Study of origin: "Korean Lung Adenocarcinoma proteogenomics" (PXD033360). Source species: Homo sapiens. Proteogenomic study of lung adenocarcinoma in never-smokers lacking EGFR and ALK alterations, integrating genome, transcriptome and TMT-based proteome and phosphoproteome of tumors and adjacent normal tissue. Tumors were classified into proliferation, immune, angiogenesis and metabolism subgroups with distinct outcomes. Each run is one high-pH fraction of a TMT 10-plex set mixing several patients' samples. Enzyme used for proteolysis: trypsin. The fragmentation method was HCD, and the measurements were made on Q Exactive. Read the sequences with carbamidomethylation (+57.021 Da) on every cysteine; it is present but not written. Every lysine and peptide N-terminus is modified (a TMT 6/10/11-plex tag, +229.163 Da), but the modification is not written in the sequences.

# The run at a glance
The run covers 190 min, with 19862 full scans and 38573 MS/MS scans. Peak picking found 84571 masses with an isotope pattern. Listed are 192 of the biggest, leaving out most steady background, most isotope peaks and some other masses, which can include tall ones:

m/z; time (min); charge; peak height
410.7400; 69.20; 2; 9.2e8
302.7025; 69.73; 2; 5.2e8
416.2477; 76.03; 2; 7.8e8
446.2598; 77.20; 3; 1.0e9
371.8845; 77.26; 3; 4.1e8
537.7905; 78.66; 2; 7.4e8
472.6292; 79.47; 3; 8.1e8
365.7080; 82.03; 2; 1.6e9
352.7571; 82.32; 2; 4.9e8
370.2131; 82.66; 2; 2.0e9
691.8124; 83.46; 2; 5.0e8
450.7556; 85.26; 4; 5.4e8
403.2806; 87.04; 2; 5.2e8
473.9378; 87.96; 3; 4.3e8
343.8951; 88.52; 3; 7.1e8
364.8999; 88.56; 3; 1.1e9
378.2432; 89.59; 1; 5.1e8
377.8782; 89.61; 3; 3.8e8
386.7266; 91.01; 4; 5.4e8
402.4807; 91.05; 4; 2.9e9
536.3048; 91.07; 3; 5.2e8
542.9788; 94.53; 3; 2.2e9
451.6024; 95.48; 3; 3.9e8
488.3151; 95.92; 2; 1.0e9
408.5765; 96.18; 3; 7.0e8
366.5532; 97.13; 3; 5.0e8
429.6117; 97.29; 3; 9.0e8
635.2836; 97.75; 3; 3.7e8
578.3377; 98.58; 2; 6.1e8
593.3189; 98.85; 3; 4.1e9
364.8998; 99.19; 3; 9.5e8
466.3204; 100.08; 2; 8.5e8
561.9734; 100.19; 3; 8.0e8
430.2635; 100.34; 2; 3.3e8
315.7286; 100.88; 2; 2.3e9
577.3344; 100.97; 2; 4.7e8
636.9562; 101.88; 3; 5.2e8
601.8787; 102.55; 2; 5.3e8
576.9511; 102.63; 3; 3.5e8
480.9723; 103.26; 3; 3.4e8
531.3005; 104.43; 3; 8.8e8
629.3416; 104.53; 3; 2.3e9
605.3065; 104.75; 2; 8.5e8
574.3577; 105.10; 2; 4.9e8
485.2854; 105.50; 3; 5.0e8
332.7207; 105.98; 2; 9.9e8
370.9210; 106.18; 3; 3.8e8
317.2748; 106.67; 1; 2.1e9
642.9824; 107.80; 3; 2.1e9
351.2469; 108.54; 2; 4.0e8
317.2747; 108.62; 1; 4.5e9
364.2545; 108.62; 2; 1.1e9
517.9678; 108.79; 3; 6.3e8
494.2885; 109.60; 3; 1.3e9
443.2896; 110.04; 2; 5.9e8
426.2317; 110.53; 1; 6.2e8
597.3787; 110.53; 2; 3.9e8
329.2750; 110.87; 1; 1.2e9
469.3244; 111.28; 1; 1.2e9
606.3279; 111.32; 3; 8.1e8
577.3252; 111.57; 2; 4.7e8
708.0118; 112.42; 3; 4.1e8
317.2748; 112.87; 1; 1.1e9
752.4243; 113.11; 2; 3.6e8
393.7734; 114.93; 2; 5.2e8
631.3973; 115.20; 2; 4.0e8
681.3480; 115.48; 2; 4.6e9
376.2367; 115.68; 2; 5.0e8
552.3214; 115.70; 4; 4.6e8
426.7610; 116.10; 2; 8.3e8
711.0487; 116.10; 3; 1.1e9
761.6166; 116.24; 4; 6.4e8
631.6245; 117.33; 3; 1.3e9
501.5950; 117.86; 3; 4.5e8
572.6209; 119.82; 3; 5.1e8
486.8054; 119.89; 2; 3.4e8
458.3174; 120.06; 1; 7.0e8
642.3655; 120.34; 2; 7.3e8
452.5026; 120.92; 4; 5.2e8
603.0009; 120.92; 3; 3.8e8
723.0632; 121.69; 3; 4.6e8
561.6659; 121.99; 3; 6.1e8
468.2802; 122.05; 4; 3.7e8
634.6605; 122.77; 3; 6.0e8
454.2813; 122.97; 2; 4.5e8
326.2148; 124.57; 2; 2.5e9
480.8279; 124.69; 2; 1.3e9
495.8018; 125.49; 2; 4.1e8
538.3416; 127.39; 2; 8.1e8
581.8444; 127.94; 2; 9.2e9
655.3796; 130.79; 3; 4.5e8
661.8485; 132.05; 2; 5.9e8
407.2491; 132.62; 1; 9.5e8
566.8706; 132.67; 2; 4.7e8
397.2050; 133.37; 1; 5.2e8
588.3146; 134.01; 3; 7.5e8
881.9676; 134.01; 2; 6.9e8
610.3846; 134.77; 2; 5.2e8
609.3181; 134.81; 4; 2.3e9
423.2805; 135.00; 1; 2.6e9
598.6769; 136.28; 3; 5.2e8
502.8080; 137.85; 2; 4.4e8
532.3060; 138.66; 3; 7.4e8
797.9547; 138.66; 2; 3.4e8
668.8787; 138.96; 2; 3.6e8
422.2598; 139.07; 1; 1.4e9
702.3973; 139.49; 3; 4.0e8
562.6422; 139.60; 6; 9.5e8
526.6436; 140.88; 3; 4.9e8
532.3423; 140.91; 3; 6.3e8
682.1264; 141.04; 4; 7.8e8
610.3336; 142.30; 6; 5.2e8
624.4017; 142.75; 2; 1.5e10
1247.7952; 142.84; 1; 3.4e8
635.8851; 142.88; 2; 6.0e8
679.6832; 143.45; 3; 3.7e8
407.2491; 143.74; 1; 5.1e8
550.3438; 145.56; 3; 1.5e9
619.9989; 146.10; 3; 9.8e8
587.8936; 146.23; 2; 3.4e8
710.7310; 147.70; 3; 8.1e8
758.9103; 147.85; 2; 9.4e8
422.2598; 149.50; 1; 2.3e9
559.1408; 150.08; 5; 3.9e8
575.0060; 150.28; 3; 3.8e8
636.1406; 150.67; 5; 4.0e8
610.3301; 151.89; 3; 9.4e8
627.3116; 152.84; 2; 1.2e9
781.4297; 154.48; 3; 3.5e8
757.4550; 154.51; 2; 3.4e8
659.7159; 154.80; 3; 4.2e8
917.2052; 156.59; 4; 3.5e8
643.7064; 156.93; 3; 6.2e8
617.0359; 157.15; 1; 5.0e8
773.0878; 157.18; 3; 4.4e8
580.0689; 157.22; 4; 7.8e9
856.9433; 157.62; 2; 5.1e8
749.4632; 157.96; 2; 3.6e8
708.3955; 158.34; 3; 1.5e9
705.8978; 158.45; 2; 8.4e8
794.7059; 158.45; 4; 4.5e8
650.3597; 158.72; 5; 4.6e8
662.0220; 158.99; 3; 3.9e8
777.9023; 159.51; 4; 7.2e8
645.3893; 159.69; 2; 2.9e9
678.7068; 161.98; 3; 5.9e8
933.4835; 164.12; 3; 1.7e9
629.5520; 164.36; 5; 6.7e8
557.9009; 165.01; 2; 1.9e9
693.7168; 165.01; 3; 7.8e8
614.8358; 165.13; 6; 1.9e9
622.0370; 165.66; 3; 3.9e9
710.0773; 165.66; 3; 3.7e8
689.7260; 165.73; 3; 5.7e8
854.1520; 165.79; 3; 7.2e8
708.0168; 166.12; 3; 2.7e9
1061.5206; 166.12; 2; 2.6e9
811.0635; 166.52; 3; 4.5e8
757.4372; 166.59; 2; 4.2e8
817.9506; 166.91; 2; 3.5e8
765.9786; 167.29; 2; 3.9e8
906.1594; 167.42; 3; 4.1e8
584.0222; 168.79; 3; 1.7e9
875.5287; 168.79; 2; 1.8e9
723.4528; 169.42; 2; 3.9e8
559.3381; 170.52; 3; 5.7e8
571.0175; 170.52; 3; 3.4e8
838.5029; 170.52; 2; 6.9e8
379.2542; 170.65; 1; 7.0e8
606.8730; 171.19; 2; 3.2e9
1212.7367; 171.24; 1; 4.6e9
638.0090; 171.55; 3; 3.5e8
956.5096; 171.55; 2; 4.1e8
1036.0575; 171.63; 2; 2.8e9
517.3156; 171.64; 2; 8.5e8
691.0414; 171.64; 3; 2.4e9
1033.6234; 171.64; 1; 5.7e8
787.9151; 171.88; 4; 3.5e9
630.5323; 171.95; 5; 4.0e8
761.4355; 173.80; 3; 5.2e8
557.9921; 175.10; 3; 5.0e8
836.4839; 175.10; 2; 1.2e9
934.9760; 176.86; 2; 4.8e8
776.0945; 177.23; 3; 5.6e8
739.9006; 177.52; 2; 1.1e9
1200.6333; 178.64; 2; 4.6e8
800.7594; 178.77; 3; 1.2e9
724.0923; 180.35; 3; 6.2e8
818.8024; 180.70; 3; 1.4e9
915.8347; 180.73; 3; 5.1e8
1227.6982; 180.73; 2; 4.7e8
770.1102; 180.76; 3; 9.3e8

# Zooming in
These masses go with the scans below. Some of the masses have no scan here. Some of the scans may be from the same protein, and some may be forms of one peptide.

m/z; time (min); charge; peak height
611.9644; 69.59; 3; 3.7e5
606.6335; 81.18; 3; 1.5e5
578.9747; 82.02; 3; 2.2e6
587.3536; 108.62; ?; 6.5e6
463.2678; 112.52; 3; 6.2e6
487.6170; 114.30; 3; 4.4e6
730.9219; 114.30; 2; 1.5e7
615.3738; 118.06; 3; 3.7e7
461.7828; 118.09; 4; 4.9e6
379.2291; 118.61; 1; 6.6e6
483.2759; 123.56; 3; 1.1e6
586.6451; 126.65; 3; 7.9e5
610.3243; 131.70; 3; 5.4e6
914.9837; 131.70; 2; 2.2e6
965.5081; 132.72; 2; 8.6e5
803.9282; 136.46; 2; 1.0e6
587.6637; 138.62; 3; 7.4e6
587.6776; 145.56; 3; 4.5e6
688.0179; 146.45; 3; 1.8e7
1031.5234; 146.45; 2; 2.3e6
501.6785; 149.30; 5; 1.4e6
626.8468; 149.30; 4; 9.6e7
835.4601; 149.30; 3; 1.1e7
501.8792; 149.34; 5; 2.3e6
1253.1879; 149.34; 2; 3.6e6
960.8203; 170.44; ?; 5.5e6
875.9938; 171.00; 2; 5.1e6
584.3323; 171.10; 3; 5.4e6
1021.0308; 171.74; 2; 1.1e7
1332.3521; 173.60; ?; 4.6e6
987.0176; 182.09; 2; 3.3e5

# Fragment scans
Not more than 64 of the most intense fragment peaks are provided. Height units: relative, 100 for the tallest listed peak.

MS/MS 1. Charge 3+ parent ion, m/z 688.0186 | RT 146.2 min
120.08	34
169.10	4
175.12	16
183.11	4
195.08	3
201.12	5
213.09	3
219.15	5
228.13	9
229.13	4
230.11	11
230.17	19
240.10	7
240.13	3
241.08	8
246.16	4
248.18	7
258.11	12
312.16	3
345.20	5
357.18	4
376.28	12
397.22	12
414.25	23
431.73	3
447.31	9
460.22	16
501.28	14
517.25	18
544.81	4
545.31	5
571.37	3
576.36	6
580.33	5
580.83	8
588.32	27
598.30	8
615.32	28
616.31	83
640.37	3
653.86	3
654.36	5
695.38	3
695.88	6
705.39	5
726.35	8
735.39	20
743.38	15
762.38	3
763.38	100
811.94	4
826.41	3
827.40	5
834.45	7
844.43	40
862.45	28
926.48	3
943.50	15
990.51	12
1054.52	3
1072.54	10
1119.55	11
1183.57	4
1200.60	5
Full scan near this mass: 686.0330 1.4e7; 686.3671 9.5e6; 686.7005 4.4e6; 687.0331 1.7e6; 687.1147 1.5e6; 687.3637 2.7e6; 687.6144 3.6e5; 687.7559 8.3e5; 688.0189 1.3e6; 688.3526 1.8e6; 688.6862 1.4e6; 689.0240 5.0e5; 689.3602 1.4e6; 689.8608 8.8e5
Rank 1: DDGVFVQEVTQNSPAAR
Probability correct: 99%
From: Neuroblast differentiation-associated protein AHNAK (AHNAK, Q09666)
Matched peaks: 175.12 y1 +R, 246.16 y2 +A, 414.25 y4 +PA, 501.28 y5 +S, 615.32 y6 +N, 743.38 y7 +Q, 844.43 y8 +T, 943.50 y9 +V, 1072.54 y10 +E, 1200.60 y11 +Q, 345.20 b1 +D, 460.22 b2 +D, 517.25 b3 +G, 616.31 b4 +V, 763.38 b5 +F, 862.45 b6 +V, 990.51 b7 +Q, 1119.55 b8 +E, 229.13 y2-NH3, 397.22 y4-NH3, 726.35 y7-NH3, 826.41 y8-H2O, 827.40 y8-NH3, 1054.52 y10-H2O, 1183.57 y11-NH3, 588.32 a4, 735.39 a5, 834.45 a6, 169.10 int. PA, 183.11 int. VT-H2O, 201.12 int. VT, 228.13 int. VQ, 230.11 int. TQ, 240.10 int. QE-H2O, 240.13 int. PAA, 258.11 int. QE, 357.18 int. VQE, 120.08 imm(F), 230.17 tag ion

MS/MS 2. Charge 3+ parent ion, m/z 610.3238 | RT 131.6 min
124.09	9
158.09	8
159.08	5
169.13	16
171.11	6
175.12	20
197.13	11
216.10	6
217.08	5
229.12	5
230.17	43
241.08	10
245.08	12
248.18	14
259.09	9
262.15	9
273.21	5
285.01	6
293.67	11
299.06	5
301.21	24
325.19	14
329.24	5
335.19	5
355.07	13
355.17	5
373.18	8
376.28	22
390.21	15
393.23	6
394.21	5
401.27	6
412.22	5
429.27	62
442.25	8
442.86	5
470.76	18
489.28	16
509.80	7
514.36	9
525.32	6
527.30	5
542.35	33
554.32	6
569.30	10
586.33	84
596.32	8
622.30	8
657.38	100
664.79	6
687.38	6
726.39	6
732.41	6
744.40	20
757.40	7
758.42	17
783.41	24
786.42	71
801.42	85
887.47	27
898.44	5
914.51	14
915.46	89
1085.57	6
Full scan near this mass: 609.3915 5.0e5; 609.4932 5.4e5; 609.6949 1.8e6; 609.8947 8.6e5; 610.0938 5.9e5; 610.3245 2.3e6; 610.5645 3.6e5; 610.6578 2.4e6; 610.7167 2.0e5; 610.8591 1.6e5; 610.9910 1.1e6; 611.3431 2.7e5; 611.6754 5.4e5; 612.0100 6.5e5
Rank 1: AQLDEELGGTPVQSR
Probability correct: 99%
From: Gelsolin (GSN, P06396)
Matched peaks: 175.12 y1 +R, 262.15 y2 +S, 390.21 y3 +Q, 489.28 y4 +V, 586.33 y5 +P, 293.67 y5++, 687.38 y6 +T, 744.40 y7 +G, 801.42 y8 +G, 914.51 y9 +L, 301.21 b1 +A, 429.27 b2 +Q, 542.35 b3 +L, 657.38 b4 +D, 786.42 b5 +E, 915.46 b6 +E, 1085.57 b8 +LG, 158.09 y1-NH3, 373.18 y3-NH3, 569.30 y5-NH3, 335.19 y6-H2O++, 726.39 y7-H2O, 783.41 y8-H2O, 525.32 b3-NH3, 898.44 b6-NH3, 273.21 a1, 401.27 a2, 514.36 a3, 758.42 a5, 887.47 a6, 159.08 int. GT, 169.13 int. PV-CO, 171.11 int. LG, 197.13 int. PV, 216.10 int. QS, 217.08 int. DE-CO, 229.12 int. LD, 241.08 int. EE-H2O, 245.08 int. DE, 259.09 int. EE, 325.19 int. PVQ, 412.22 int. PVQS, 230.17 tag ion

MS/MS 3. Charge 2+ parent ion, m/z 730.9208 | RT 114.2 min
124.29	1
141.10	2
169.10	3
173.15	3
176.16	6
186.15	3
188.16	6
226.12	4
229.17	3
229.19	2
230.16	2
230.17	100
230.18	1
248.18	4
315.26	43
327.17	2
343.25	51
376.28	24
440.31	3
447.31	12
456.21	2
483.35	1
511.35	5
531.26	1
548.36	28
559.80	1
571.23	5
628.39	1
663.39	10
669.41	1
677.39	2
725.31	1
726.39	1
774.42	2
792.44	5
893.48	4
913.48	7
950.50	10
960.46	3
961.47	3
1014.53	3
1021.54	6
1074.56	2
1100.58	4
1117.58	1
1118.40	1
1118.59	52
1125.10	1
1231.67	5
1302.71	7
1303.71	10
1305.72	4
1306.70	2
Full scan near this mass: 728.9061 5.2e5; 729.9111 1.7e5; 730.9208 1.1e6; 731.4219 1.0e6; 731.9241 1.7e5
Rank 1: LPAGTEDTAK
Probability correct: 99%
From: Gelsolin (GSN, P06396)
Matched peaks: 376.28 y1 +K, 447.31 y2 +A, 548.36 y3 +T, 663.39 y4 +D, 792.44 y5 +E, 893.48 y6 +T, 950.50 y7 +G, 1021.54 y8 +A, 1118.59 y9 +P, 559.80 y9++, 343.25 b1 +L, 440.31 b2 +P, 511.35 b3 +A, 669.41 b5 +GT, 913.48 b7 +ED, 1014.53 b8 +T, 774.42 y5-H2O, 1100.58 y9-H2O, 315.26 a1, 483.35 a3, 141.10 int. PA-CO, 169.10 int. PA, 226.12 int. PAG, 327.17 int. PAGT, 456.21 int. PAGTE, 571.23 int. PAGTED, 230.17 tag ion

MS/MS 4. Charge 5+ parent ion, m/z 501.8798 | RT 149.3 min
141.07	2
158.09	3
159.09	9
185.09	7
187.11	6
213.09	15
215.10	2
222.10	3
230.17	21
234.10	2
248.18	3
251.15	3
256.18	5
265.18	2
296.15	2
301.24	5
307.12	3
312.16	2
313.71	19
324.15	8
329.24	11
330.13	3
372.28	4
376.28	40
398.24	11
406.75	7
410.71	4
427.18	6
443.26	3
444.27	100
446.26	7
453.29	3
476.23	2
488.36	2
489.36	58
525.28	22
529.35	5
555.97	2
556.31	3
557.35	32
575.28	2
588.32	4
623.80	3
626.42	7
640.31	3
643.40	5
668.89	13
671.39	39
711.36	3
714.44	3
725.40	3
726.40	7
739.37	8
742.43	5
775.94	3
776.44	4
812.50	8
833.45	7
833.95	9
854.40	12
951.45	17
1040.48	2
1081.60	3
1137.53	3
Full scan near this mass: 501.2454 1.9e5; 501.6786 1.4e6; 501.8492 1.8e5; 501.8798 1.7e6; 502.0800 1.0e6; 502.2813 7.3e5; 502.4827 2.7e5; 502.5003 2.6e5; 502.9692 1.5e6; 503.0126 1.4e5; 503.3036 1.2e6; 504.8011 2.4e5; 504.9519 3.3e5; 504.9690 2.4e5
Rank 1: VDINAPDVDVRGPDWHLK selected as M+1
Probability correct: 99%
From: Neuroblast differentiation-associated protein AHNAK (AHNAK, Q09666)
Matched peaks: 376.28 y1 +K, 489.36 y2 +L, 626.42 y3 +H, 313.71 y3++, 812.50 y4 +W, 406.75 y4++, 1081.60 y7 +GPD, 668.89 y9++ +VR, 446.26 y9+++, 726.40 y10++ +D, 775.94 y11++ +V, 833.45 y12++ +D, 555.97 y12+++, 588.32 y13+++ +P, 329.24 b1 +V, 444.27 b2 +D, 557.35 b3 +I, 671.39 b4 +N, 742.43 b5 +A, 398.24 y4-NH3++, 725.40 b5-NH3, 301.24 a1, 529.35 a3, 643.40 a4, 714.44 a5, 185.09 int. PD-CO, 187.11 int. DV-CO, 213.09 int. PD, 215.10 int. DV, 251.15 int. HL, 256.18 int. VR, 296.15 int. WH-CO, 312.16 int. PDV, 324.15 int. WH, 330.13 int. DVD, 427.18 int. PDVD, 159.09 imm(W), 230.17 tag ion, 556.31 y12+++ M+1, 776.44 y11++ M+1, 833.95 y12++ M+1

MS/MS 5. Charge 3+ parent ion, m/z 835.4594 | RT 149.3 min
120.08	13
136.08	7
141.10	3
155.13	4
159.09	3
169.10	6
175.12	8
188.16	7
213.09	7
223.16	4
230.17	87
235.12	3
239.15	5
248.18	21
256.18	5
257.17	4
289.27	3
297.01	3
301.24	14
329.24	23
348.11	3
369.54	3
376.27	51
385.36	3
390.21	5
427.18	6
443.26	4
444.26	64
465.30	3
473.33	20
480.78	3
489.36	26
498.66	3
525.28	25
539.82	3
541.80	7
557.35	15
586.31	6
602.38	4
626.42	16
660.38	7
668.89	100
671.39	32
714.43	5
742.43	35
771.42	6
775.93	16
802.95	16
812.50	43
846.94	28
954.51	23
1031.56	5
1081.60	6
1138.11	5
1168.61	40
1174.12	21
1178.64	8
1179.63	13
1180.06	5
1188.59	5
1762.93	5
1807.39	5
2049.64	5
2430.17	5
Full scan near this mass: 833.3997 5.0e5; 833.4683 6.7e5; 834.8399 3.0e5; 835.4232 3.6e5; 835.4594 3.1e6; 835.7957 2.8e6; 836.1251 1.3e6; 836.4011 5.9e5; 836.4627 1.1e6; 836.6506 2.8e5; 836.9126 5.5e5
Rank 1: VDINAPDVDVRGPDWHLK
Probability correct: 99%
From: Neuroblast differentiation-associated protein AHNAK (AHNAK, Q09666)
Matched peaks: 376.27 y1 +K, 489.36 y2 +L, 626.42 y3 +H, 812.50 y4 +W, 1081.60 y7 +GPD, 668.89 y9++ +VR, 775.93 y11++ +VD, 1762.93 y13 +PD, 329.24 b1 +V, 444.26 b2 +D, 557.35 b3 +I, 671.39 b4 +N, 742.43 b5 +A, 954.51 b7 +PD, 1168.61 b9 +VD, 846.94 b14++, 660.38 y9-NH3++, 301.24 a1, 714.43 a5, 141.10 int. AP-CO, 169.10 int. AP, 213.09 int. PD, 256.18 int. VR, 427.18 int. PDVD, 159.09 imm(W), 230.17 tag ion

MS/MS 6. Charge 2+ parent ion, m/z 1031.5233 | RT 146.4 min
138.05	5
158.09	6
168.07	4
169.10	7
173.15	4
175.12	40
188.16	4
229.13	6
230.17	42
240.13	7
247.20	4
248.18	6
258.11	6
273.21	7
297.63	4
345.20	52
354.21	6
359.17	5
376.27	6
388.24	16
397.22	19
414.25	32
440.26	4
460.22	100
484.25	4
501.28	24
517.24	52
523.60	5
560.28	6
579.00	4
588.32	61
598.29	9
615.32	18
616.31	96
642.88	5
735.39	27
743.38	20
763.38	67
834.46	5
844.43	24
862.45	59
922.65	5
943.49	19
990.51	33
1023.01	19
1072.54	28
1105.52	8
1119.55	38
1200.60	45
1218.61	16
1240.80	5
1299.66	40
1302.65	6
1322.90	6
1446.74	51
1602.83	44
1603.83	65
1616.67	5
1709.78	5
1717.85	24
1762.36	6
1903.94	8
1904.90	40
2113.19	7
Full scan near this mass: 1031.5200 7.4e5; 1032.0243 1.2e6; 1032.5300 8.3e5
Same neutral mass as scan 1, in a different charge state and at about the same time. Recurring here: scan 1's y4, y5, y6, y7, y8, y9, y10 and y11.
Rank 1: DDGVFVQEVTQNSPAAR
Probability correct: 99%
From: Neuroblast differentiation-associated protein AHNAK (AHNAK, Q09666)
Matched peaks: 175.12 y1 +R, 414.25 y4 +PAA, 501.28 y5 +S, 615.32 y6 +N, 743.38 y7 +Q, 844.43 y8 +T, 943.49 y9 +V, 1072.54 y10 +E, 1200.60 y11 +Q, 1299.66 y12 +V, 1446.74 y13 +F, 1602.83 y15 +GV, 1717.85 y16 +D, 345.20 b1 +D, 460.22 b2 +D, 517.24 b3 +G, 616.31 b4 +V, 763.38 b5 +F, 862.45 b6 +V, 990.51 b7 +Q, 1119.55 b8 +E, 1218.61 b9 +V, 158.09 y1-NH3, 229.13 y2-NH3, 397.22 y4-NH3, 484.25 y5-NH3, 1302.65 b10-NH3, 588.32 a4, 735.39 a5, 834.46 a6, 1023.01 parent-NH3++, 169.10 int. PA, 240.13 int. PAA, 258.11 int. QE, 230.17 tag ion, 1603.83 y15 M+1

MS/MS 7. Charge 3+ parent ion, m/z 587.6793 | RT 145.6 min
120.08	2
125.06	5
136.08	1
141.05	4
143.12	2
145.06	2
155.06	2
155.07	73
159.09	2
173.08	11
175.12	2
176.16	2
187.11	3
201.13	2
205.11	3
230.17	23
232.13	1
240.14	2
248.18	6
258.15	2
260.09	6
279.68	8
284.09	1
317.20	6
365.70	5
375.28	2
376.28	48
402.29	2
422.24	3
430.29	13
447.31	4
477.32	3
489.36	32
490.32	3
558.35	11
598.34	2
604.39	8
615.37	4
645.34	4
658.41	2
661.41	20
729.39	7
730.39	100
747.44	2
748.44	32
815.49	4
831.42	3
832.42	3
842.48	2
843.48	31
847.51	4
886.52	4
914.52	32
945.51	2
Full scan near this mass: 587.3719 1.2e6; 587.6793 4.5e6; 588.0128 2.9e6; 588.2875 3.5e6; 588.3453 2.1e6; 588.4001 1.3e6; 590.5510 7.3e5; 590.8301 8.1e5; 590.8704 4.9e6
Rank 1: SLQGDLAVSGDIK
Probability correct: 99%
From: Neuroblast differentiation-associated protein AHNAK (AHNAK, Q09666)
Matched peaks: 376.28 y1 +K, 489.36 y2 +I, 604.39 y3 +D, 661.41 y4 +G, 748.44 y5 +S, 847.51 y6 +V, 317.20 b1 +S, 430.29 b2 +L, 558.35 b3 +Q, 615.37 b4 +G, 730.39 b5 +D, 843.48 b6 +L, 914.52 b7 +A, 598.34 b4-NH3, 402.29 a2, 815.49 a6, 886.52 a7, 145.06 int. SG, 187.11 int. VS, 240.14 int. AVS-H2O, 258.15 int. AVS, 260.09 int. SGD, 230.17 tag ion

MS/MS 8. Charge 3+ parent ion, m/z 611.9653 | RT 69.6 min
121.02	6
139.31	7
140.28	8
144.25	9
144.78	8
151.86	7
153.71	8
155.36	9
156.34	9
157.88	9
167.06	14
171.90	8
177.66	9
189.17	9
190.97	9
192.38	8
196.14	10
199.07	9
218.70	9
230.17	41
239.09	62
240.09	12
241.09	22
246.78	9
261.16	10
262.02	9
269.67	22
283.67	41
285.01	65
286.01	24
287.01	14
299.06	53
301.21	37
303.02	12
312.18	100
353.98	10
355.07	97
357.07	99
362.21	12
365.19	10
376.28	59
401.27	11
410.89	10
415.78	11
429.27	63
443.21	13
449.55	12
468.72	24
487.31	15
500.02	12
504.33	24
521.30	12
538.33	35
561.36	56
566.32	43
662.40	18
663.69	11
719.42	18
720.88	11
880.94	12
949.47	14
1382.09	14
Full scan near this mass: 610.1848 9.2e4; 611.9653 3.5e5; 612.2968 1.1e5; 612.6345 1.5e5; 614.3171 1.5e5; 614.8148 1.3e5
Rank 1: AQHGM[+15.9949]DDDGTGQK
Probability correct: 99%
From: Gelsolin (GSN, P06396)
Matched peaks: 376.28 y1 +K, 504.33 y2 +Q, 561.36 y3 +G, 662.40 y4 +T, 719.42 y5 +G, 949.47 y7 +DD, 301.21 b1 +A, 429.27 b2 +Q, 566.32 b3 +H, 283.67 b3++, 312.18 b4++ +G, 443.21 b6++ +M[+15.9949]D, 487.31 y2-NH3, 401.27 a2, 538.33 a3, 230.17 tag ion

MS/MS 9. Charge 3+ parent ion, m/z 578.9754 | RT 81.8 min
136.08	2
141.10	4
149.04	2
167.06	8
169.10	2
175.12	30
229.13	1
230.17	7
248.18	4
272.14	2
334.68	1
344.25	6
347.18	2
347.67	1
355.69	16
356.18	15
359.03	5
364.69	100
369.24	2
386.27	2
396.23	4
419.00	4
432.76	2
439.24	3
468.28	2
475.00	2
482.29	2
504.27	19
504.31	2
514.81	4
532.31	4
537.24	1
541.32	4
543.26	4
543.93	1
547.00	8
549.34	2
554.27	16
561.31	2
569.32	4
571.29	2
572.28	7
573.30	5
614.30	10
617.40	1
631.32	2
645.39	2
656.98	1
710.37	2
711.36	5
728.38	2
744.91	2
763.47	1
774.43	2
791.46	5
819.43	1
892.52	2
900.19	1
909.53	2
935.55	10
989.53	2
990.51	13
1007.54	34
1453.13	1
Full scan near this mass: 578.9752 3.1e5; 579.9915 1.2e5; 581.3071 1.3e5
Rank 1: RYIETDPANRDR
Probability correct: 99%
From: Gelsolin (GSN, P06396)
Matched peaks: 175.12 y1 +R, 631.32 y5, 728.38 y6 +P, 364.69 y6++, 386.27 b1 +R, 549.34 b2 +Y, 791.46 b4 +IE, 396.23 b4++, 892.52 b5 +T, 1007.54 b6 +D, 504.27 b6++, 272.14 y2-H2O, 543.26 y4-NH3, 614.30 y5-NH3, 710.37 y6-H2O, 711.36 y6-NH3, 355.69 y6-H2O++, 356.18 y6-NH3++, 532.31 b2-NH3, 645.39 b3-NH3, 774.43 b4-NH3, 989.53 b6-H2O, 990.51 b6-NH3, 763.47 a4, 573.30 parent-NH3+++, 141.10 int. PA-CO, 169.10 int. PA, 439.24 int. PANR, 554.27 int. PANRD, 136.08 imm(Y), 230.17 tag ion

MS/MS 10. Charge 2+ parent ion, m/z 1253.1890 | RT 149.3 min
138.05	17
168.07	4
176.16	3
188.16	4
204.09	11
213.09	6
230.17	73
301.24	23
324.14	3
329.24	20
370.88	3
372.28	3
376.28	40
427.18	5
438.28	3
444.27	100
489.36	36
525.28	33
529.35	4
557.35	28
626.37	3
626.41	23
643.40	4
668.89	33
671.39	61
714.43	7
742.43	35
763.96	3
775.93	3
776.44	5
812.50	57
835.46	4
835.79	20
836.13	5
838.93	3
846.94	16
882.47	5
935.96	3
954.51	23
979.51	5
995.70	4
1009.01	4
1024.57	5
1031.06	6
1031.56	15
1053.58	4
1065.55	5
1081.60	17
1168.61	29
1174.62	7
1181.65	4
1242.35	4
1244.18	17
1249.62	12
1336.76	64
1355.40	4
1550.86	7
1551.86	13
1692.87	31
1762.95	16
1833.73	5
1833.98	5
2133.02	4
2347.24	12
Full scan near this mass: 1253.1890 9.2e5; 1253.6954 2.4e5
Rank 1: VDINAPDVDVRGPDWHLK selected as M+1
Probability correct: 99%
From: Neuroblast differentiation-associated protein AHNAK (AHNAK, Q09666)
Matched peaks: 376.28 y1 +K, 489.36 y2 +L, 626.41 y3 +H, 812.50 y4 +W, 1024.57 y6 +PD, 1081.60 y7 +G, 1336.76 y9 +VR, 668.89 y9++, 1550.86 y11 +VD, 775.93 y11++, 1762.95 y13 +PD, 1833.98 y14 +A, 1031.06 y16++ +IN, 329.24 b1 +V, 444.27 b2 +D, 557.35 b3 +I, 671.39 b4 +N, 742.43 b5 +A, 954.51 b7 +PD, 1053.58 b8 +V, 1168.61 b9 +D, 1692.87 b14, 846.94 b14++, 301.24 a1, 529.35 a3, 643.40 a4, 714.43 a5, 1244.18 parent-NH3++, 213.09 int. PD, 324.14 int. WH, 427.18 int. PDVD, 230.17 tag ion, 776.44 y11++ M+1, 1031.56 y16++ M+1, 1551.86 y11 M+1

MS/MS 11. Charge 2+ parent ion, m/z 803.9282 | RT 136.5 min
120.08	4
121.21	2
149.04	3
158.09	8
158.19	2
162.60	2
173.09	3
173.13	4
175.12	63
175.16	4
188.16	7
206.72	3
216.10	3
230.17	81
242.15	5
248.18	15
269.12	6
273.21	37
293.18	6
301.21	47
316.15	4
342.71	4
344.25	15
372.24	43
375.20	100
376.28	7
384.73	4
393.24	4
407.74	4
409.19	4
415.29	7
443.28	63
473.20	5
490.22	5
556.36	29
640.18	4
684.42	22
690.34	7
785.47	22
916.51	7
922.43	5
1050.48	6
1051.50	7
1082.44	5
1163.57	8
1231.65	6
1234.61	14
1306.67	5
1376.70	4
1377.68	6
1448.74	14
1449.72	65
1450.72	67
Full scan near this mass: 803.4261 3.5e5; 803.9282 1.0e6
Rank 1: AAAIQTMSLDAER selected as M+1
Probability correct: 99%
From: Semaphorin-7A (SEMA7A, O75326)
Matched peaks: 175.12 y1 +R, 375.20 y3 +AE, 490.22 y4 +D, 690.34 y6 +SL, 922.43 y8 +TM, 1050.48 y9 +Q, 1163.57 y10 +I, 1234.61 y11 +A, 301.21 b1 +A, 372.24 b2 +A, 443.28 b3 +A, 556.36 b4 +I, 684.42 b5 +Q, 785.47 b6 +T, 916.51 b7 +M, 1231.65 b10 +SLD, 158.09 y1-NH3, 473.20 y4-NH3, 273.21 a1, 344.25 a2, 415.29 a3, 242.15 int. IQ, 316.15 int. SLD, 230.17 tag ion

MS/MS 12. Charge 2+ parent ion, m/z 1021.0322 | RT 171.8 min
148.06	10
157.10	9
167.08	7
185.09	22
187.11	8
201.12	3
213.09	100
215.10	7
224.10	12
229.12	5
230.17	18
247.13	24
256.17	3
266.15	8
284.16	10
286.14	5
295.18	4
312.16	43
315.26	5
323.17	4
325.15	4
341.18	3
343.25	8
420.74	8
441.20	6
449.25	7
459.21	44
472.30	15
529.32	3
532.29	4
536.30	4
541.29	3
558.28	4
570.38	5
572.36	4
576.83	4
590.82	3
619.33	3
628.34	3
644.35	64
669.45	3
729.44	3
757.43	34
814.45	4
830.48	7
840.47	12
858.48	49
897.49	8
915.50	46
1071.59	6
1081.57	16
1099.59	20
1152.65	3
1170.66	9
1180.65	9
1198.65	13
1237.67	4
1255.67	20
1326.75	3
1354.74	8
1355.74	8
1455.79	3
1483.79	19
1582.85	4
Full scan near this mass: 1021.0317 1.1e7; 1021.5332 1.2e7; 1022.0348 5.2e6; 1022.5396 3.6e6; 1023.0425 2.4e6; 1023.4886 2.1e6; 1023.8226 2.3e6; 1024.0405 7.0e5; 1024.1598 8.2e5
Rank 1: LEGDLTGPSVGVEVPDVE
Probability correct: 99%
From: Neuroblast differentiation-associated protein AHNAK (AHNAK, Q09666)
Matched peaks: 148.06 y1 +E, 247.13 y2 +V, 459.21 y4 +PD, 558.28 y5 +V, 343.25 b1 +L, 472.30 b2 +E, 529.32 b3 +G, 644.35 b4 +D, 757.43 b5 +L, 858.48 b6 +T, 915.50 b7 +G, 1099.59 b9 +PS, 1198.65 b10 +V, 1255.67 b11 +G, 1354.74 b12 +V, 1483.79 b13 +E, 1582.85 b14 +V, 229.12 y2-H2O, 441.20 y4-H2O, 840.47 b6-H2O, 897.49 b7-H2O, 1081.57 b9-H2O, 1180.65 b10-H2O, 1237.67 b11-H2O, 315.26 a1, 729.44 a5, 830.48 a6, 1071.59 a9, 1170.66 a10, 1326.75 a12, 1455.79 a13, 157.10 int. VG, 167.08 int. PS-H2O, 185.09 int. PS, 187.11 int. SV, 213.09 int. PD, 215.10 int. DV, 256.17 int. VGV, 266.15 int. PSV-H2O, 284.16 int. PSV, 286.14 int. GDL, 312.16 int. VPD, 341.18 int. GPSV, 230.17 tag ion, 1355.74 b12 M+1

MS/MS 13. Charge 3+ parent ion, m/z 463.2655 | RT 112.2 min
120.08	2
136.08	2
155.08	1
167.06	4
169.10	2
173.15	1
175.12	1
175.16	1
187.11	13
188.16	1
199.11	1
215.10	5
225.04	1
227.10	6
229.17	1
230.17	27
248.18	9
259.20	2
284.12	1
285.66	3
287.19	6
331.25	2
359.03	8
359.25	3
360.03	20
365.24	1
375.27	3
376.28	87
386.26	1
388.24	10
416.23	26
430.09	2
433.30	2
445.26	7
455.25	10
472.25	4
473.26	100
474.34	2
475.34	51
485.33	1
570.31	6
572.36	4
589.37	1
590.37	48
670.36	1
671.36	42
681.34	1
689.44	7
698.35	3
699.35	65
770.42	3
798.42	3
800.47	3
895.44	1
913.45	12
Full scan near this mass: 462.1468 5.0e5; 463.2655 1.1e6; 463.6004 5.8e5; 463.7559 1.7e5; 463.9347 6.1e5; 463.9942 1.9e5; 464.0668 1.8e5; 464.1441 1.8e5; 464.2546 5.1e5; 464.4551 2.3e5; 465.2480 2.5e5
Rank 1: GEGPEVDVK
Probability correct: 99%
From: Neuroblast differentiation-associated protein AHNAK (AHNAK, Q09666)
Matched peaks: 376.28 y1 +K, 475.34 y2 +V, 590.37 y3 +D, 689.44 y4 +V, 287.19 b1 +G, 416.23 b2 +E, 473.26 b3 +G, 570.31 b4 +P, 699.35 b5 +E, 798.42 b6 +V, 913.45 b7 +D, 359.25 y1-NH3, 572.36 y3-H2O, 800.47 y5-H2O, 455.25 b3-H2O, 681.34 b5-H2O, 895.44 b7-H2O, 259.20 a1, 388.24 a2, 445.26 a3, 671.36 a5, 770.42 a6, 155.08 int. GP, 187.11 int. VD-CO, 199.11 int. PE-CO, 215.10 int. VD, 227.10 int. PE, 284.12 int. EGP, 230.17 tag ion

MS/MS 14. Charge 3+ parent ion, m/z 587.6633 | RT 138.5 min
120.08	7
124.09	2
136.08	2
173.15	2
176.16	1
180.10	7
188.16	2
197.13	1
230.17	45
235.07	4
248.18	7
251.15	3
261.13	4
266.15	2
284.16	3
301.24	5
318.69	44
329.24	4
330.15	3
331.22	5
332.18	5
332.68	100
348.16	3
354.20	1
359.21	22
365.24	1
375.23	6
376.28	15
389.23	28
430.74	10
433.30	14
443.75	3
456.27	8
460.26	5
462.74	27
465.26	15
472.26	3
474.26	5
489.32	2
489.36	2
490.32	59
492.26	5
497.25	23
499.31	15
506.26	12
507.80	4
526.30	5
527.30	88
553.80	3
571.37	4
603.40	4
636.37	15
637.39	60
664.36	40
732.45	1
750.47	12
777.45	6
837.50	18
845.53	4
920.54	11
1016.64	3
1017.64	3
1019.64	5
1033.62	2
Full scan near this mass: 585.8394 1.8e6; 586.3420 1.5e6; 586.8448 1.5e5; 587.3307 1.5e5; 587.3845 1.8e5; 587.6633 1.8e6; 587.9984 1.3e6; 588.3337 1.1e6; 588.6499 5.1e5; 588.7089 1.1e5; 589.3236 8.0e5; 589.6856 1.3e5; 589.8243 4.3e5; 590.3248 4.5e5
Rank 1: EPAHLM[+15.9949]SLFGGK
Probability correct: 99%
From: Gelsolin (GSN, P06396)
Matched peaks: 376.28 y1 +K, 433.30 y2 +G, 490.32 y3 +G, 637.39 y4 +F, 750.47 y5 +L, 837.50 y6 +S, 359.21 b1 +E, 456.27 b2 +P, 527.30 b3 +A, 664.36 b4 +H, 332.68 b4++, 777.45 b5 +L, 389.23 b5++, 462.74 b6++ +M[+15.9949], 506.26 b7++ +S, 920.54 y7-CH4SO, 1033.62 y8-CH4SO, 497.25 b7-H2O++, 553.80 b8-H2O++, 331.22 a1, 499.31 a3, 636.37 a4, 235.07 int. M[+15.9949]S, 251.15 int. HL, 261.13 int. LM[+15.9949], 330.15 int. LM[+15.9949]S-H2O, 348.16 int. LM[+15.9949]S, 120.08 imm(F), 230.17 tag ion

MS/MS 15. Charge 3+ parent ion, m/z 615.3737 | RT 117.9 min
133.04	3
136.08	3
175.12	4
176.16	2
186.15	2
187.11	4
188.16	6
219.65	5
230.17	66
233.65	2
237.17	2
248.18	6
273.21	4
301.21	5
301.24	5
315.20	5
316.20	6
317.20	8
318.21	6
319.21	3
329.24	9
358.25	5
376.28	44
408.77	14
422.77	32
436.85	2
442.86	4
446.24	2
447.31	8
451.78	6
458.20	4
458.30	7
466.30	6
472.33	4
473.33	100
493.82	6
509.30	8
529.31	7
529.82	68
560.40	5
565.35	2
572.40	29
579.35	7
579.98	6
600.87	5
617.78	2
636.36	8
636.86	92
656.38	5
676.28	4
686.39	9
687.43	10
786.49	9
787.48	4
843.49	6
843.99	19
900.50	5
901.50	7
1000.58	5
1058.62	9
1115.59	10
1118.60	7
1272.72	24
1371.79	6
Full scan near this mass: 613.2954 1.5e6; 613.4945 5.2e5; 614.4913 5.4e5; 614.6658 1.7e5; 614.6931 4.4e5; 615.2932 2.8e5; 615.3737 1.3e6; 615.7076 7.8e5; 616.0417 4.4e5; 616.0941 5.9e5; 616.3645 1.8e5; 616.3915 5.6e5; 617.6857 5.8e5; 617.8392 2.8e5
Rank 1: AKGEVDVDVPK
Probability correct: 99%
From: Neuroblast differentiation-associated protein AHNAK (AHNAK, Q09666)
Matched peaks: 376.28 y1 +K, 473.33 y2 +P, 237.17 y2++, 572.40 y3 +V, 687.43 y4 +D, 786.49 y5 +V, 301.21 b1 +A, 358.25 b3++ +KG, 422.77 b4++ +E, 1058.62 b6 +VD, 529.82 b6++, 579.35 b7++ +V, 1272.72 b8 +D, 636.86 b8++, 1371.79 b9 +V, 686.39 b9++, 273.21 a1, 230.17 tag ion

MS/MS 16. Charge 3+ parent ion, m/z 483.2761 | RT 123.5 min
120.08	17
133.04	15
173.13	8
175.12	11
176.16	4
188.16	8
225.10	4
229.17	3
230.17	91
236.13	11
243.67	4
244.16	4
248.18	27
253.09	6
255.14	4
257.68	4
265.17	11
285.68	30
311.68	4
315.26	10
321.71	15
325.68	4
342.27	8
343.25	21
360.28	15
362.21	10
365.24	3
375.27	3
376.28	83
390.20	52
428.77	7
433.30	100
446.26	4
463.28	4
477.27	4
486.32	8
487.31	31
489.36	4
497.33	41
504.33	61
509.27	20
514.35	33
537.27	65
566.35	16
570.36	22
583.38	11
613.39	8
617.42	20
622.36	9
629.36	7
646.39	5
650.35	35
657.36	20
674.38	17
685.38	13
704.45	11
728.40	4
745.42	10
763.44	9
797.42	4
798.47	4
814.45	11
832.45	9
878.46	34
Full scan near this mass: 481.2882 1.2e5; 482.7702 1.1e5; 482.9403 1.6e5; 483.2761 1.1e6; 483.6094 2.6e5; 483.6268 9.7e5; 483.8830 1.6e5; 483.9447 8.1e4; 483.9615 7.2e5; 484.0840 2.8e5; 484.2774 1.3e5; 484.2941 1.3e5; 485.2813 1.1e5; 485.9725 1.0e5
Rank 1: CFILDHGK
Probability correct: 99%
From: Gelsolin (GSN, P06396)
Matched peaks: 376.28 y1 +K, 433.30 y2 +G, 570.36 y3 +H, 285.68 y3++, 685.38 y4 +D, 798.47 y5 +L, 390.20 b1 +C, 537.27 b2 +F, 650.35 b3 +I, 763.44 b4 +L, 878.46 b5 +D, 745.42 b4-H2O, 362.21 a1, 509.27 a2, 622.36 a3, 477.27 parent-H2O+++, 225.10 int. DH-CO, 253.09 int. DH, 120.08 imm(F), 133.04 imm(C(cam)), 230.17 tag ion

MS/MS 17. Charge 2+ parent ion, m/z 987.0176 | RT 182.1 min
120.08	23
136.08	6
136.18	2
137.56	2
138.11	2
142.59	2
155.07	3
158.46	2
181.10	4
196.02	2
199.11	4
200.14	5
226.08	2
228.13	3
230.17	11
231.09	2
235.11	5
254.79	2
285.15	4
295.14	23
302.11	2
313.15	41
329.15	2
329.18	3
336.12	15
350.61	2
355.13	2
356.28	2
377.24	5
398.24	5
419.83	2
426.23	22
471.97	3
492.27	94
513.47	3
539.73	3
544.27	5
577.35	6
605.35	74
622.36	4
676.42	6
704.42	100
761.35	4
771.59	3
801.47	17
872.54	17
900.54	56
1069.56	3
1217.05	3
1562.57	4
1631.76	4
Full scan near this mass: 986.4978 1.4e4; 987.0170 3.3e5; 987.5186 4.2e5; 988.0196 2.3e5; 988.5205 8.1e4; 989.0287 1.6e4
Rank 1: FDLVPVPTNLYGDFF
Probability correct: 99%
From: Gelsolin (GSN, P06396)
Matched peaks: 313.15 y2 +FF, 761.35 y6, 377.24 b1 +F, 492.27 b2 +D, 605.35 b3 +L, 704.42 b4 +V, 801.47 b5 +P, 900.54 b6 +V, 577.35 a3, 676.42 a4, 872.54 a6, 181.10 int. PT-H2O, 199.11 int. PT, 200.14 int. NL-CO, 228.13 int. NL, 329.18 int. TNL, 336.12 int. YGD, 426.23 int. PTNL, 622.36 int. PVPTNL, 120.08 imm(F), 136.08 imm(Y), 230.17 tag ion

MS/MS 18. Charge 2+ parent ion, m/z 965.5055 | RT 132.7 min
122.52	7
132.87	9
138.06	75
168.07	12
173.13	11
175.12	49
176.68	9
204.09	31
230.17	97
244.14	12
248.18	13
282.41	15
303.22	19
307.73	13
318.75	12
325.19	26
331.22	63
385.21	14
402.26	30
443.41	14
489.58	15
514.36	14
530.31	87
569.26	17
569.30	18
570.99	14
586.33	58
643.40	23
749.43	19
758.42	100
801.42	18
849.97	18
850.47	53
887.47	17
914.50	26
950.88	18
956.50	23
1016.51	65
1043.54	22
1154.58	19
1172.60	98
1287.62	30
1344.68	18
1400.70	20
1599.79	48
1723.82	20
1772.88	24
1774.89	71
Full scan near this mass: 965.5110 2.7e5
Compared with scan 2, the neutral mass is about 101.05 Da heavier. The peaks in common include that scan's y1, y5, y8 and y9. Moved by the same mass: that scan's b1 to 402.26 (b2 here), b2 to 530.31 (b3 here), b3 to 643.40 (b4 here), b4 to 758.42 (b5 here), b5 to 887.47 (b6 here).
Rank 1: TAQLDEELGGTPVQSR
Probability correct: 99%
From: Gelsolin (GSN, P06396)
Matched peaks: 175.12 y1 +R, 586.33 y5, 801.42 y8 +GGT, 914.50 y9 +L, 1043.54 y10 +E, 1172.60 y11 +E, 1287.62 y12 +D, 1400.70 y13 +L, 1599.79 y15 +AQ, 331.22 b1 +T, 402.26 b2 +A, 530.31 b3 +Q, 643.40 b4 +L, 758.42 b5 +D, 887.47 b6 +E, 1016.51 b7 +E, 1344.68 b11, 244.14 y2-H2O, 569.30 y5-NH3, 1154.58 y11-H2O, 303.22 a1, 956.50 parent-H2O++, 325.19 int. PVQ, 230.17 tag ion

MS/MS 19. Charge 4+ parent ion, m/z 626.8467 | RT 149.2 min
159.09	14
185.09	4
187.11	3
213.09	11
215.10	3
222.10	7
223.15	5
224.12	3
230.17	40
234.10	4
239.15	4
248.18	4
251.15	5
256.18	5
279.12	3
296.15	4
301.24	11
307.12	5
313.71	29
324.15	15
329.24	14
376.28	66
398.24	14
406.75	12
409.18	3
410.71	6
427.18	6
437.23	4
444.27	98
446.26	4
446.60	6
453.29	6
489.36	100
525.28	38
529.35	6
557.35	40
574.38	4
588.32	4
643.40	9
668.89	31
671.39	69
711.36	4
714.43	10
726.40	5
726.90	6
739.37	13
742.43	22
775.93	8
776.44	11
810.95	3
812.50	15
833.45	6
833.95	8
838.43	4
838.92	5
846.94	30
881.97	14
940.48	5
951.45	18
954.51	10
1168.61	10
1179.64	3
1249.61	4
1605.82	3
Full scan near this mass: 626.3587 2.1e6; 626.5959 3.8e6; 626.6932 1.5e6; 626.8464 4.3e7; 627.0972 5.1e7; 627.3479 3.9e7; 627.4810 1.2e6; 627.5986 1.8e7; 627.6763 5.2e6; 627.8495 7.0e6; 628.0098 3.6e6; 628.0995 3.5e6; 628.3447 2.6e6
The same neutral mass as scan 5, in a different charge state and at about the same time. Recurring here: scan 5's b7, b9, b14++, y1, y2, y4, y9++ and y11++.
Rank 1: VDINAPDVDVRGPDWHLK
Probability correct: 99%
From: Neuroblast differentiation-associated protein AHNAK (AHNAK, Q09666)
Matched peaks: 376.28 y1 +K, 489.36 y2 +L, 313.71 y3++ +H, 812.50 y4 +W, 406.75 y4++, 668.89 y9++, 446.26 y9+++, 726.40 y10++ +D, 775.93 y11++ +V, 833.45 y12++ +D, 881.97 y13++ +P, 588.32 y13+++, 329.24 b1 +V, 444.27 b2 +D, 557.35 b3 +I, 671.39 b4 +N, 742.43 b5 +A, 954.51 b7 +PD, 1168.61 b9 +VD, 846.94 b14++, 398.24 y4-NH3++, 838.43 b14-NH3++, 301.24 a1, 529.35 a3, 643.40 a4, 714.43 a5, 185.09 int. PD-CO, 187.11 int. DV-CO, 213.09 int. PD, 215.10 int. DV, 223.15 int. HL-CO, 251.15 int. HL, 256.18 int. VR, 296.15 int. WH-CO, 324.15 int. WH, 427.18 int. PDVD, 437.23 int. WHL, 159.09 imm(W), 230.17 tag ion, 446.60 y9+++ M+1, 726.90 y10++ M+1, 776.44 y11++ M+1, 833.95 y12++ M+1, 838.92 b14-NH3++ M+1

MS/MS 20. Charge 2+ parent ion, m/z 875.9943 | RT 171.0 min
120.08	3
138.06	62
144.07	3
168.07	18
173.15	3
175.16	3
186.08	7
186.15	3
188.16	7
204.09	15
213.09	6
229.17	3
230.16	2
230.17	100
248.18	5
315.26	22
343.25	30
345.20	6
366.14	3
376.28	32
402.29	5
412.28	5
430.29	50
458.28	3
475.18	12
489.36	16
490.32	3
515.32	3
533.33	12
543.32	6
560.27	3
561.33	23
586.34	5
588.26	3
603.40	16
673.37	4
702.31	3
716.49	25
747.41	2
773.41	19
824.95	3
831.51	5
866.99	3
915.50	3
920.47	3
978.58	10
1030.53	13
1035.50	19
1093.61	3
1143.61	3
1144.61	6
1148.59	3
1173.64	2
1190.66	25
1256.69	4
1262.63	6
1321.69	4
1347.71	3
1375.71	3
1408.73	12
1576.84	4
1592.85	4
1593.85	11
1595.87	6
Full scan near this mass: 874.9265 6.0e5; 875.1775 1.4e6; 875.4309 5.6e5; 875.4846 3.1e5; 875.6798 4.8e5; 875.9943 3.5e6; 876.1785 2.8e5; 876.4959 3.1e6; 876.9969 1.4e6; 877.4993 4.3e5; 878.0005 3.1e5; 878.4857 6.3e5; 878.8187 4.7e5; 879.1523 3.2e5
Rank 1: ISMPDFDLNLK
Probability correct: 99%
From: Neuroblast differentiation-associated protein AHNAK (AHNAK, Q09666)
Matched peaks: 376.28 y1 +K, 489.36 y2 +L, 603.40 y3 +N, 716.49 y4 +L, 831.51 y5 +D, 978.58 y6 +F, 1093.61 y7 +D, 1190.66 y8 +P, 1321.69 y9 +M, 1408.73 y10 +S, 343.25 b1 +I, 430.29 b2 +S, 561.33 b3 +M, 773.41 b5 +PD, 920.47 b6 +F, 1035.50 b7 +D, 1148.59 b8 +L, 1262.63 b9 +N, 1375.71 b10 +L, 1173.64 y8-NH3, 412.28 b2-H2O, 543.32 b3-H2O, 315.26 a1, 402.29 a2, 533.33 a3, 1347.71 a10, 866.99 parent-H2O++, 213.09 int. PD, 475.18 int. PDFD, 588.26 int. PDFDL, 702.31 int. PDFDLN, 120.08 imm(F), 230.17 tag ion

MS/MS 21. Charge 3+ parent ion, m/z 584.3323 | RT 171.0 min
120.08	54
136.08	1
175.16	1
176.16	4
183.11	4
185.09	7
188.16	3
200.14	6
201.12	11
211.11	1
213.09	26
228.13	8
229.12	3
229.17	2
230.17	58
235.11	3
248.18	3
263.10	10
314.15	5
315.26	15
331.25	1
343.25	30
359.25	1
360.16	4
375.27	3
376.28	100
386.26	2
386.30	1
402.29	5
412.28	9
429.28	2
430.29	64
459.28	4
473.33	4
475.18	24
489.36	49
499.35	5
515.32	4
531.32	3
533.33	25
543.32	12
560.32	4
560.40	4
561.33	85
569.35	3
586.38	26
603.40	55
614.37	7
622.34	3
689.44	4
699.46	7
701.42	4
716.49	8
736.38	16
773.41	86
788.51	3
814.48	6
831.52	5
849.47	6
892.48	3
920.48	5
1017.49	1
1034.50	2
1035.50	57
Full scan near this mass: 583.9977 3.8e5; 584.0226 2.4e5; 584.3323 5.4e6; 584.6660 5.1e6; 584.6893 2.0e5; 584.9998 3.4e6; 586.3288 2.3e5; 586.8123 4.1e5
The same neutral mass as scan 20, at another charge and at about the same time. Shared peaks include that scan's b5, b6, b7, y1, y2, y3, y4 and y5.
Rank 1: ISMPDFDLNLK
Probability correct: 99%
From: Neuroblast differentiation-associated protein AHNAK (AHNAK, Q09666)
Matched peaks: 376.28 y1 +K, 489.36 y2 +L, 603.40 y3 +N, 716.49 y4 +L, 831.52 y5 +D, 343.25 b1 +I, 430.29 b2 +S, 561.33 b3 +M, 773.41 b5 +PD, 920.48 b6 +F, 1035.50 b7 +D, 359.25 y1-NH3, 586.38 y3-NH3, 699.46 y4-NH3, 814.48 y5-NH3, 412.28 b2-H2O, 543.32 b3-H2O, 1017.49 b7-H2O, 315.26 a1, 402.29 a2, 533.33 a3, 892.48 a6, 185.09 int. PD-CO, 200.14 int. LN-CO, 201.12 int. DL-CO, 213.09 int. PD, 228.13 int. LN, 229.12 int. DL, 235.11 int. DF-CO, 263.10 int. DF, 360.16 int. PDF, 475.18 int. PDFD, 120.08 imm(F), 230.17 tag ion

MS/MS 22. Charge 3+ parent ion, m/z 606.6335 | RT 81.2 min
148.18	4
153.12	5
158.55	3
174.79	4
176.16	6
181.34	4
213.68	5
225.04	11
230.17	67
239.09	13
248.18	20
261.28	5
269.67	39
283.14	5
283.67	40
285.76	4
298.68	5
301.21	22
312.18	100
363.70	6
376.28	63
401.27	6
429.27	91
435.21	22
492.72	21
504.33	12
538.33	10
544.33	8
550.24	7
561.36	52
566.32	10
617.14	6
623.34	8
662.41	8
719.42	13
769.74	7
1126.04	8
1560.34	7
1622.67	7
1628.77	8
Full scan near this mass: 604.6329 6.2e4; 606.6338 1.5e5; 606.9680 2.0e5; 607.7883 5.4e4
Against scan 8, the neutral mass is about 16.00 Da lighter. The peaks in common include scan 8's b3, b3++, b4++, y1, y2, y3, y4 and y5. Shifted by that mass, divided by the ion's charge: scan 8's b6++ to 435.21.
Rank 1: AQHGMDDDGTGQK
Probability correct: 99%
From: Gelsolin (GSN, P06396)
Matched peaks: 376.28 y1 +K, 504.33 y2 +Q, 561.36 y3 +G, 662.41 y4 +T, 719.42 y5 +G, 301.21 b1 +A, 429.27 b2 +Q, 566.32 b3 +H, 283.67 b3++, 623.34 b4 +G, 312.18 b4++, 435.21 b6++ +MD, 492.72 b7++ +D, 550.24 b8++ +D, 544.33 y3-NH3, 401.27 a2, 538.33 a3, 230.17 tag ion

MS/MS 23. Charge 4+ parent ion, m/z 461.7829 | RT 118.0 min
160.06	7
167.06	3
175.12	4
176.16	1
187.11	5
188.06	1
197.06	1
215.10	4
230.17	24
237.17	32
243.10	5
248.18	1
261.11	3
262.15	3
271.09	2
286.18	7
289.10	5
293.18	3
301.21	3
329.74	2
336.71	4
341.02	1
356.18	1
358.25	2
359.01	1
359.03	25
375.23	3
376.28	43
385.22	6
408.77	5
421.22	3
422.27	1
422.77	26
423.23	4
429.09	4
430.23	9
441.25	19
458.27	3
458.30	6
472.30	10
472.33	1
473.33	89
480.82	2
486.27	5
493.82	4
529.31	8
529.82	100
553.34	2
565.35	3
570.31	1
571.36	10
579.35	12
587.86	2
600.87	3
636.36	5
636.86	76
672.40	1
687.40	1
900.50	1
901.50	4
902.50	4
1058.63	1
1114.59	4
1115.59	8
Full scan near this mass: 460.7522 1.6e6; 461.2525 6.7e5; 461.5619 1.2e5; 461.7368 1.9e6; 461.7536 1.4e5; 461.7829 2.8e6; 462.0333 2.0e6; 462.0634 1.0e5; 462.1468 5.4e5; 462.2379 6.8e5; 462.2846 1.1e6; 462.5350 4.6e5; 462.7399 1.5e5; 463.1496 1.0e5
The same neutral mass as scan 15, at another charge and at about the same time. The peaks in common include scan 15's b4++, b6, b6++, b7++, b8++, y1, y2 and y2++.
Rank 1: AKGEVDVDVPK
Probability correct: 99%
From: Neuroblast differentiation-associated protein AHNAK (AHNAK, Q09666)
Matched peaks: 376.28 y1 +K, 473.33 y2 +P, 237.17 y2++, 301.21 b1 +A, 329.74 b2++ +K, 358.25 b3++ +G, 422.77 b4++ +E, 472.30 b5++ +V, 1058.63 b6 +D, 529.82 b6++, 579.35 b7++ +V, 636.86 b8++ +D, 187.11 int. VD-CO, 215.10 int. VD, 230.17 tag ion

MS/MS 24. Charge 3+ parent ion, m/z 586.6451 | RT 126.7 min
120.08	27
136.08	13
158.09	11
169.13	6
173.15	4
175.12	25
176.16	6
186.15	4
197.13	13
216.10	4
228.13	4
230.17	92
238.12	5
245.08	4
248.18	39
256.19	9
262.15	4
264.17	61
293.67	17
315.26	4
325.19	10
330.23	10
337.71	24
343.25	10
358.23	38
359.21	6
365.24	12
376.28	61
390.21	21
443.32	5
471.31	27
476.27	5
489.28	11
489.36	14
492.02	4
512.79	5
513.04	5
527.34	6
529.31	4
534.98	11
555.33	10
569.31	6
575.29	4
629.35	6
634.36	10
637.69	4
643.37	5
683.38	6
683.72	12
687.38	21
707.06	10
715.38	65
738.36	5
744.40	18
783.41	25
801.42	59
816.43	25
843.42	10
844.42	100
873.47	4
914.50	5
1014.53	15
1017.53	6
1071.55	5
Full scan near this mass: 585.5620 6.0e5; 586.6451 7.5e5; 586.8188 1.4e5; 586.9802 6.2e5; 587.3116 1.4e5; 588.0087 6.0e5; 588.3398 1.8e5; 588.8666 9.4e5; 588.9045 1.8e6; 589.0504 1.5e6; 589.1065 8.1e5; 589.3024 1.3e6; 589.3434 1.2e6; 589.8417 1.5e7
Relative to scan 2, the neutral mass is about 71.04 Da lighter. Recurring here: scan 2's y2, y3, y4, y5++, y6, y7, y8 and y9. Shifted by that mass: scan 2's b2 to 358.23 (b1 here), b3 to 471.31 (b2 here), b5 to 715.38 (b4 here), b6 to 844.42 (b5 here), b8 to 1014.53 (b7 here).
Rank 1: QLDEELGGTPVQSR
Probability correct: 99%
From: Gelsolin (GSN, P06396)
Matched peaks: 175.12 y1 +R, 262.15 y2 +S, 390.21 y3 +Q, 489.28 y4 +V, 293.67 y5++ +P, 687.38 y6 +T, 744.40 y7 +G, 801.42 y8 +G, 914.50 y9 +L, 358.23 b1 +Q, 471.31 b2 +L, 715.38 b4 +DE, 844.42 b5 +E, 1014.53 b7 +LG, 1071.55 b8 +G, 158.09 y1-NH3, 783.41 y8-H2O, 330.23 a1, 443.32 a2, 816.43 a5, 169.13 int. PV-CO, 197.13 int. PV, 216.10 int. QS, 228.13 int. VQ, 245.08 int. DE, 325.19 int. PVQ, 230.17 tag ion

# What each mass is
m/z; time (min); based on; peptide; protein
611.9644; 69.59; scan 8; AQHGM[+15.9949]DDDGTGQK; GSN
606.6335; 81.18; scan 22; AQHGMDDDGTGQK; GSN
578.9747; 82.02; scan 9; RYIETDPANRDR; GSN
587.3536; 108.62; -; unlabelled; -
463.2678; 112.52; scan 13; GEGPEVDVK; AHNAK
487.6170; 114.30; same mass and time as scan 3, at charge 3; LPAGTEDTAK; GSN
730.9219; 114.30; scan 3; LPAGTEDTAK; GSN
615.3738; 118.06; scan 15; AKGEVDVDVPK; AHNAK
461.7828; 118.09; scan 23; AKGEVDVDVPK; AHNAK
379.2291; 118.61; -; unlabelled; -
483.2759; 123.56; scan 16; CFILDHGK; GSN
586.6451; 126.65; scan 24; QLDEELGGTPVQSR; GSN
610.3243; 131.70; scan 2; AQLDEELGGTPVQSR; GSN
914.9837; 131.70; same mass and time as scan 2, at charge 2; AQLDEELGGTPVQSR; GSN
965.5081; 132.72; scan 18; TAQLDEELGGTPVQSR; GSN
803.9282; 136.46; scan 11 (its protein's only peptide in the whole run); AAAIQTMSLDAER selected as M+1; SEMA7A (rests on one peptide)
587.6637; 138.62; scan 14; EPAHLM[+15.9949]SLFGGK; GSN
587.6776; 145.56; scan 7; SLQGDLAVSGDIK; AHNAK
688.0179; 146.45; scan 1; DDGVFVQEVTQNSPAAR; AHNAK
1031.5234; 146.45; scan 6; DDGVFVQEVTQNSPAAR; AHNAK
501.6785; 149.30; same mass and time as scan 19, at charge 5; VDINAPDVDVRGPDWHLK; AHNAK
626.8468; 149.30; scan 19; VDINAPDVDVRGPDWHLK; AHNAK
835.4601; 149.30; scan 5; VDINAPDVDVRGPDWHLK; AHNAK
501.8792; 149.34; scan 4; VDINAPDVDVRGPDWHLK selected as M+1; AHNAK
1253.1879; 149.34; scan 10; VDINAPDVDVRGPDWHLK selected as M+1; AHNAK
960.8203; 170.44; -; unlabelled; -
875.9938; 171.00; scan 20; ISMPDFDLNLK; AHNAK
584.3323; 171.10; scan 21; ISMPDFDLNLK; AHNAK
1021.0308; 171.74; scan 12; LEGDLTGPSVGVEVPDVE; AHNAK
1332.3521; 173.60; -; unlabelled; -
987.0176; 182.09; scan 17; FDLVPVPTNLYGDFF; GSN

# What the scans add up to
- Scans 1, 4, 5, 6, 7, 10, 12, 13, 15, 19, 20, 21 and 23: 7 peptides of Neuroblast differentiation-associated protein AHNAK (AHNAK, Q09666). These scans cover residues 29-45, 1397-1405, 1880-1897, 2400-2410, 3671-3681, 3914-3931 and 5369-5381 of its 5890 residues.
- Scans 2, 3, 8, 9, 14, 16, 17, 18, 22 and 24: 9 peptides of Gelsolin (GSN, P06396). These scans cover residues 76-90, 280-289, 331-338, 435-447, 510-525, 531-542 and 729-740 of its 782 residues.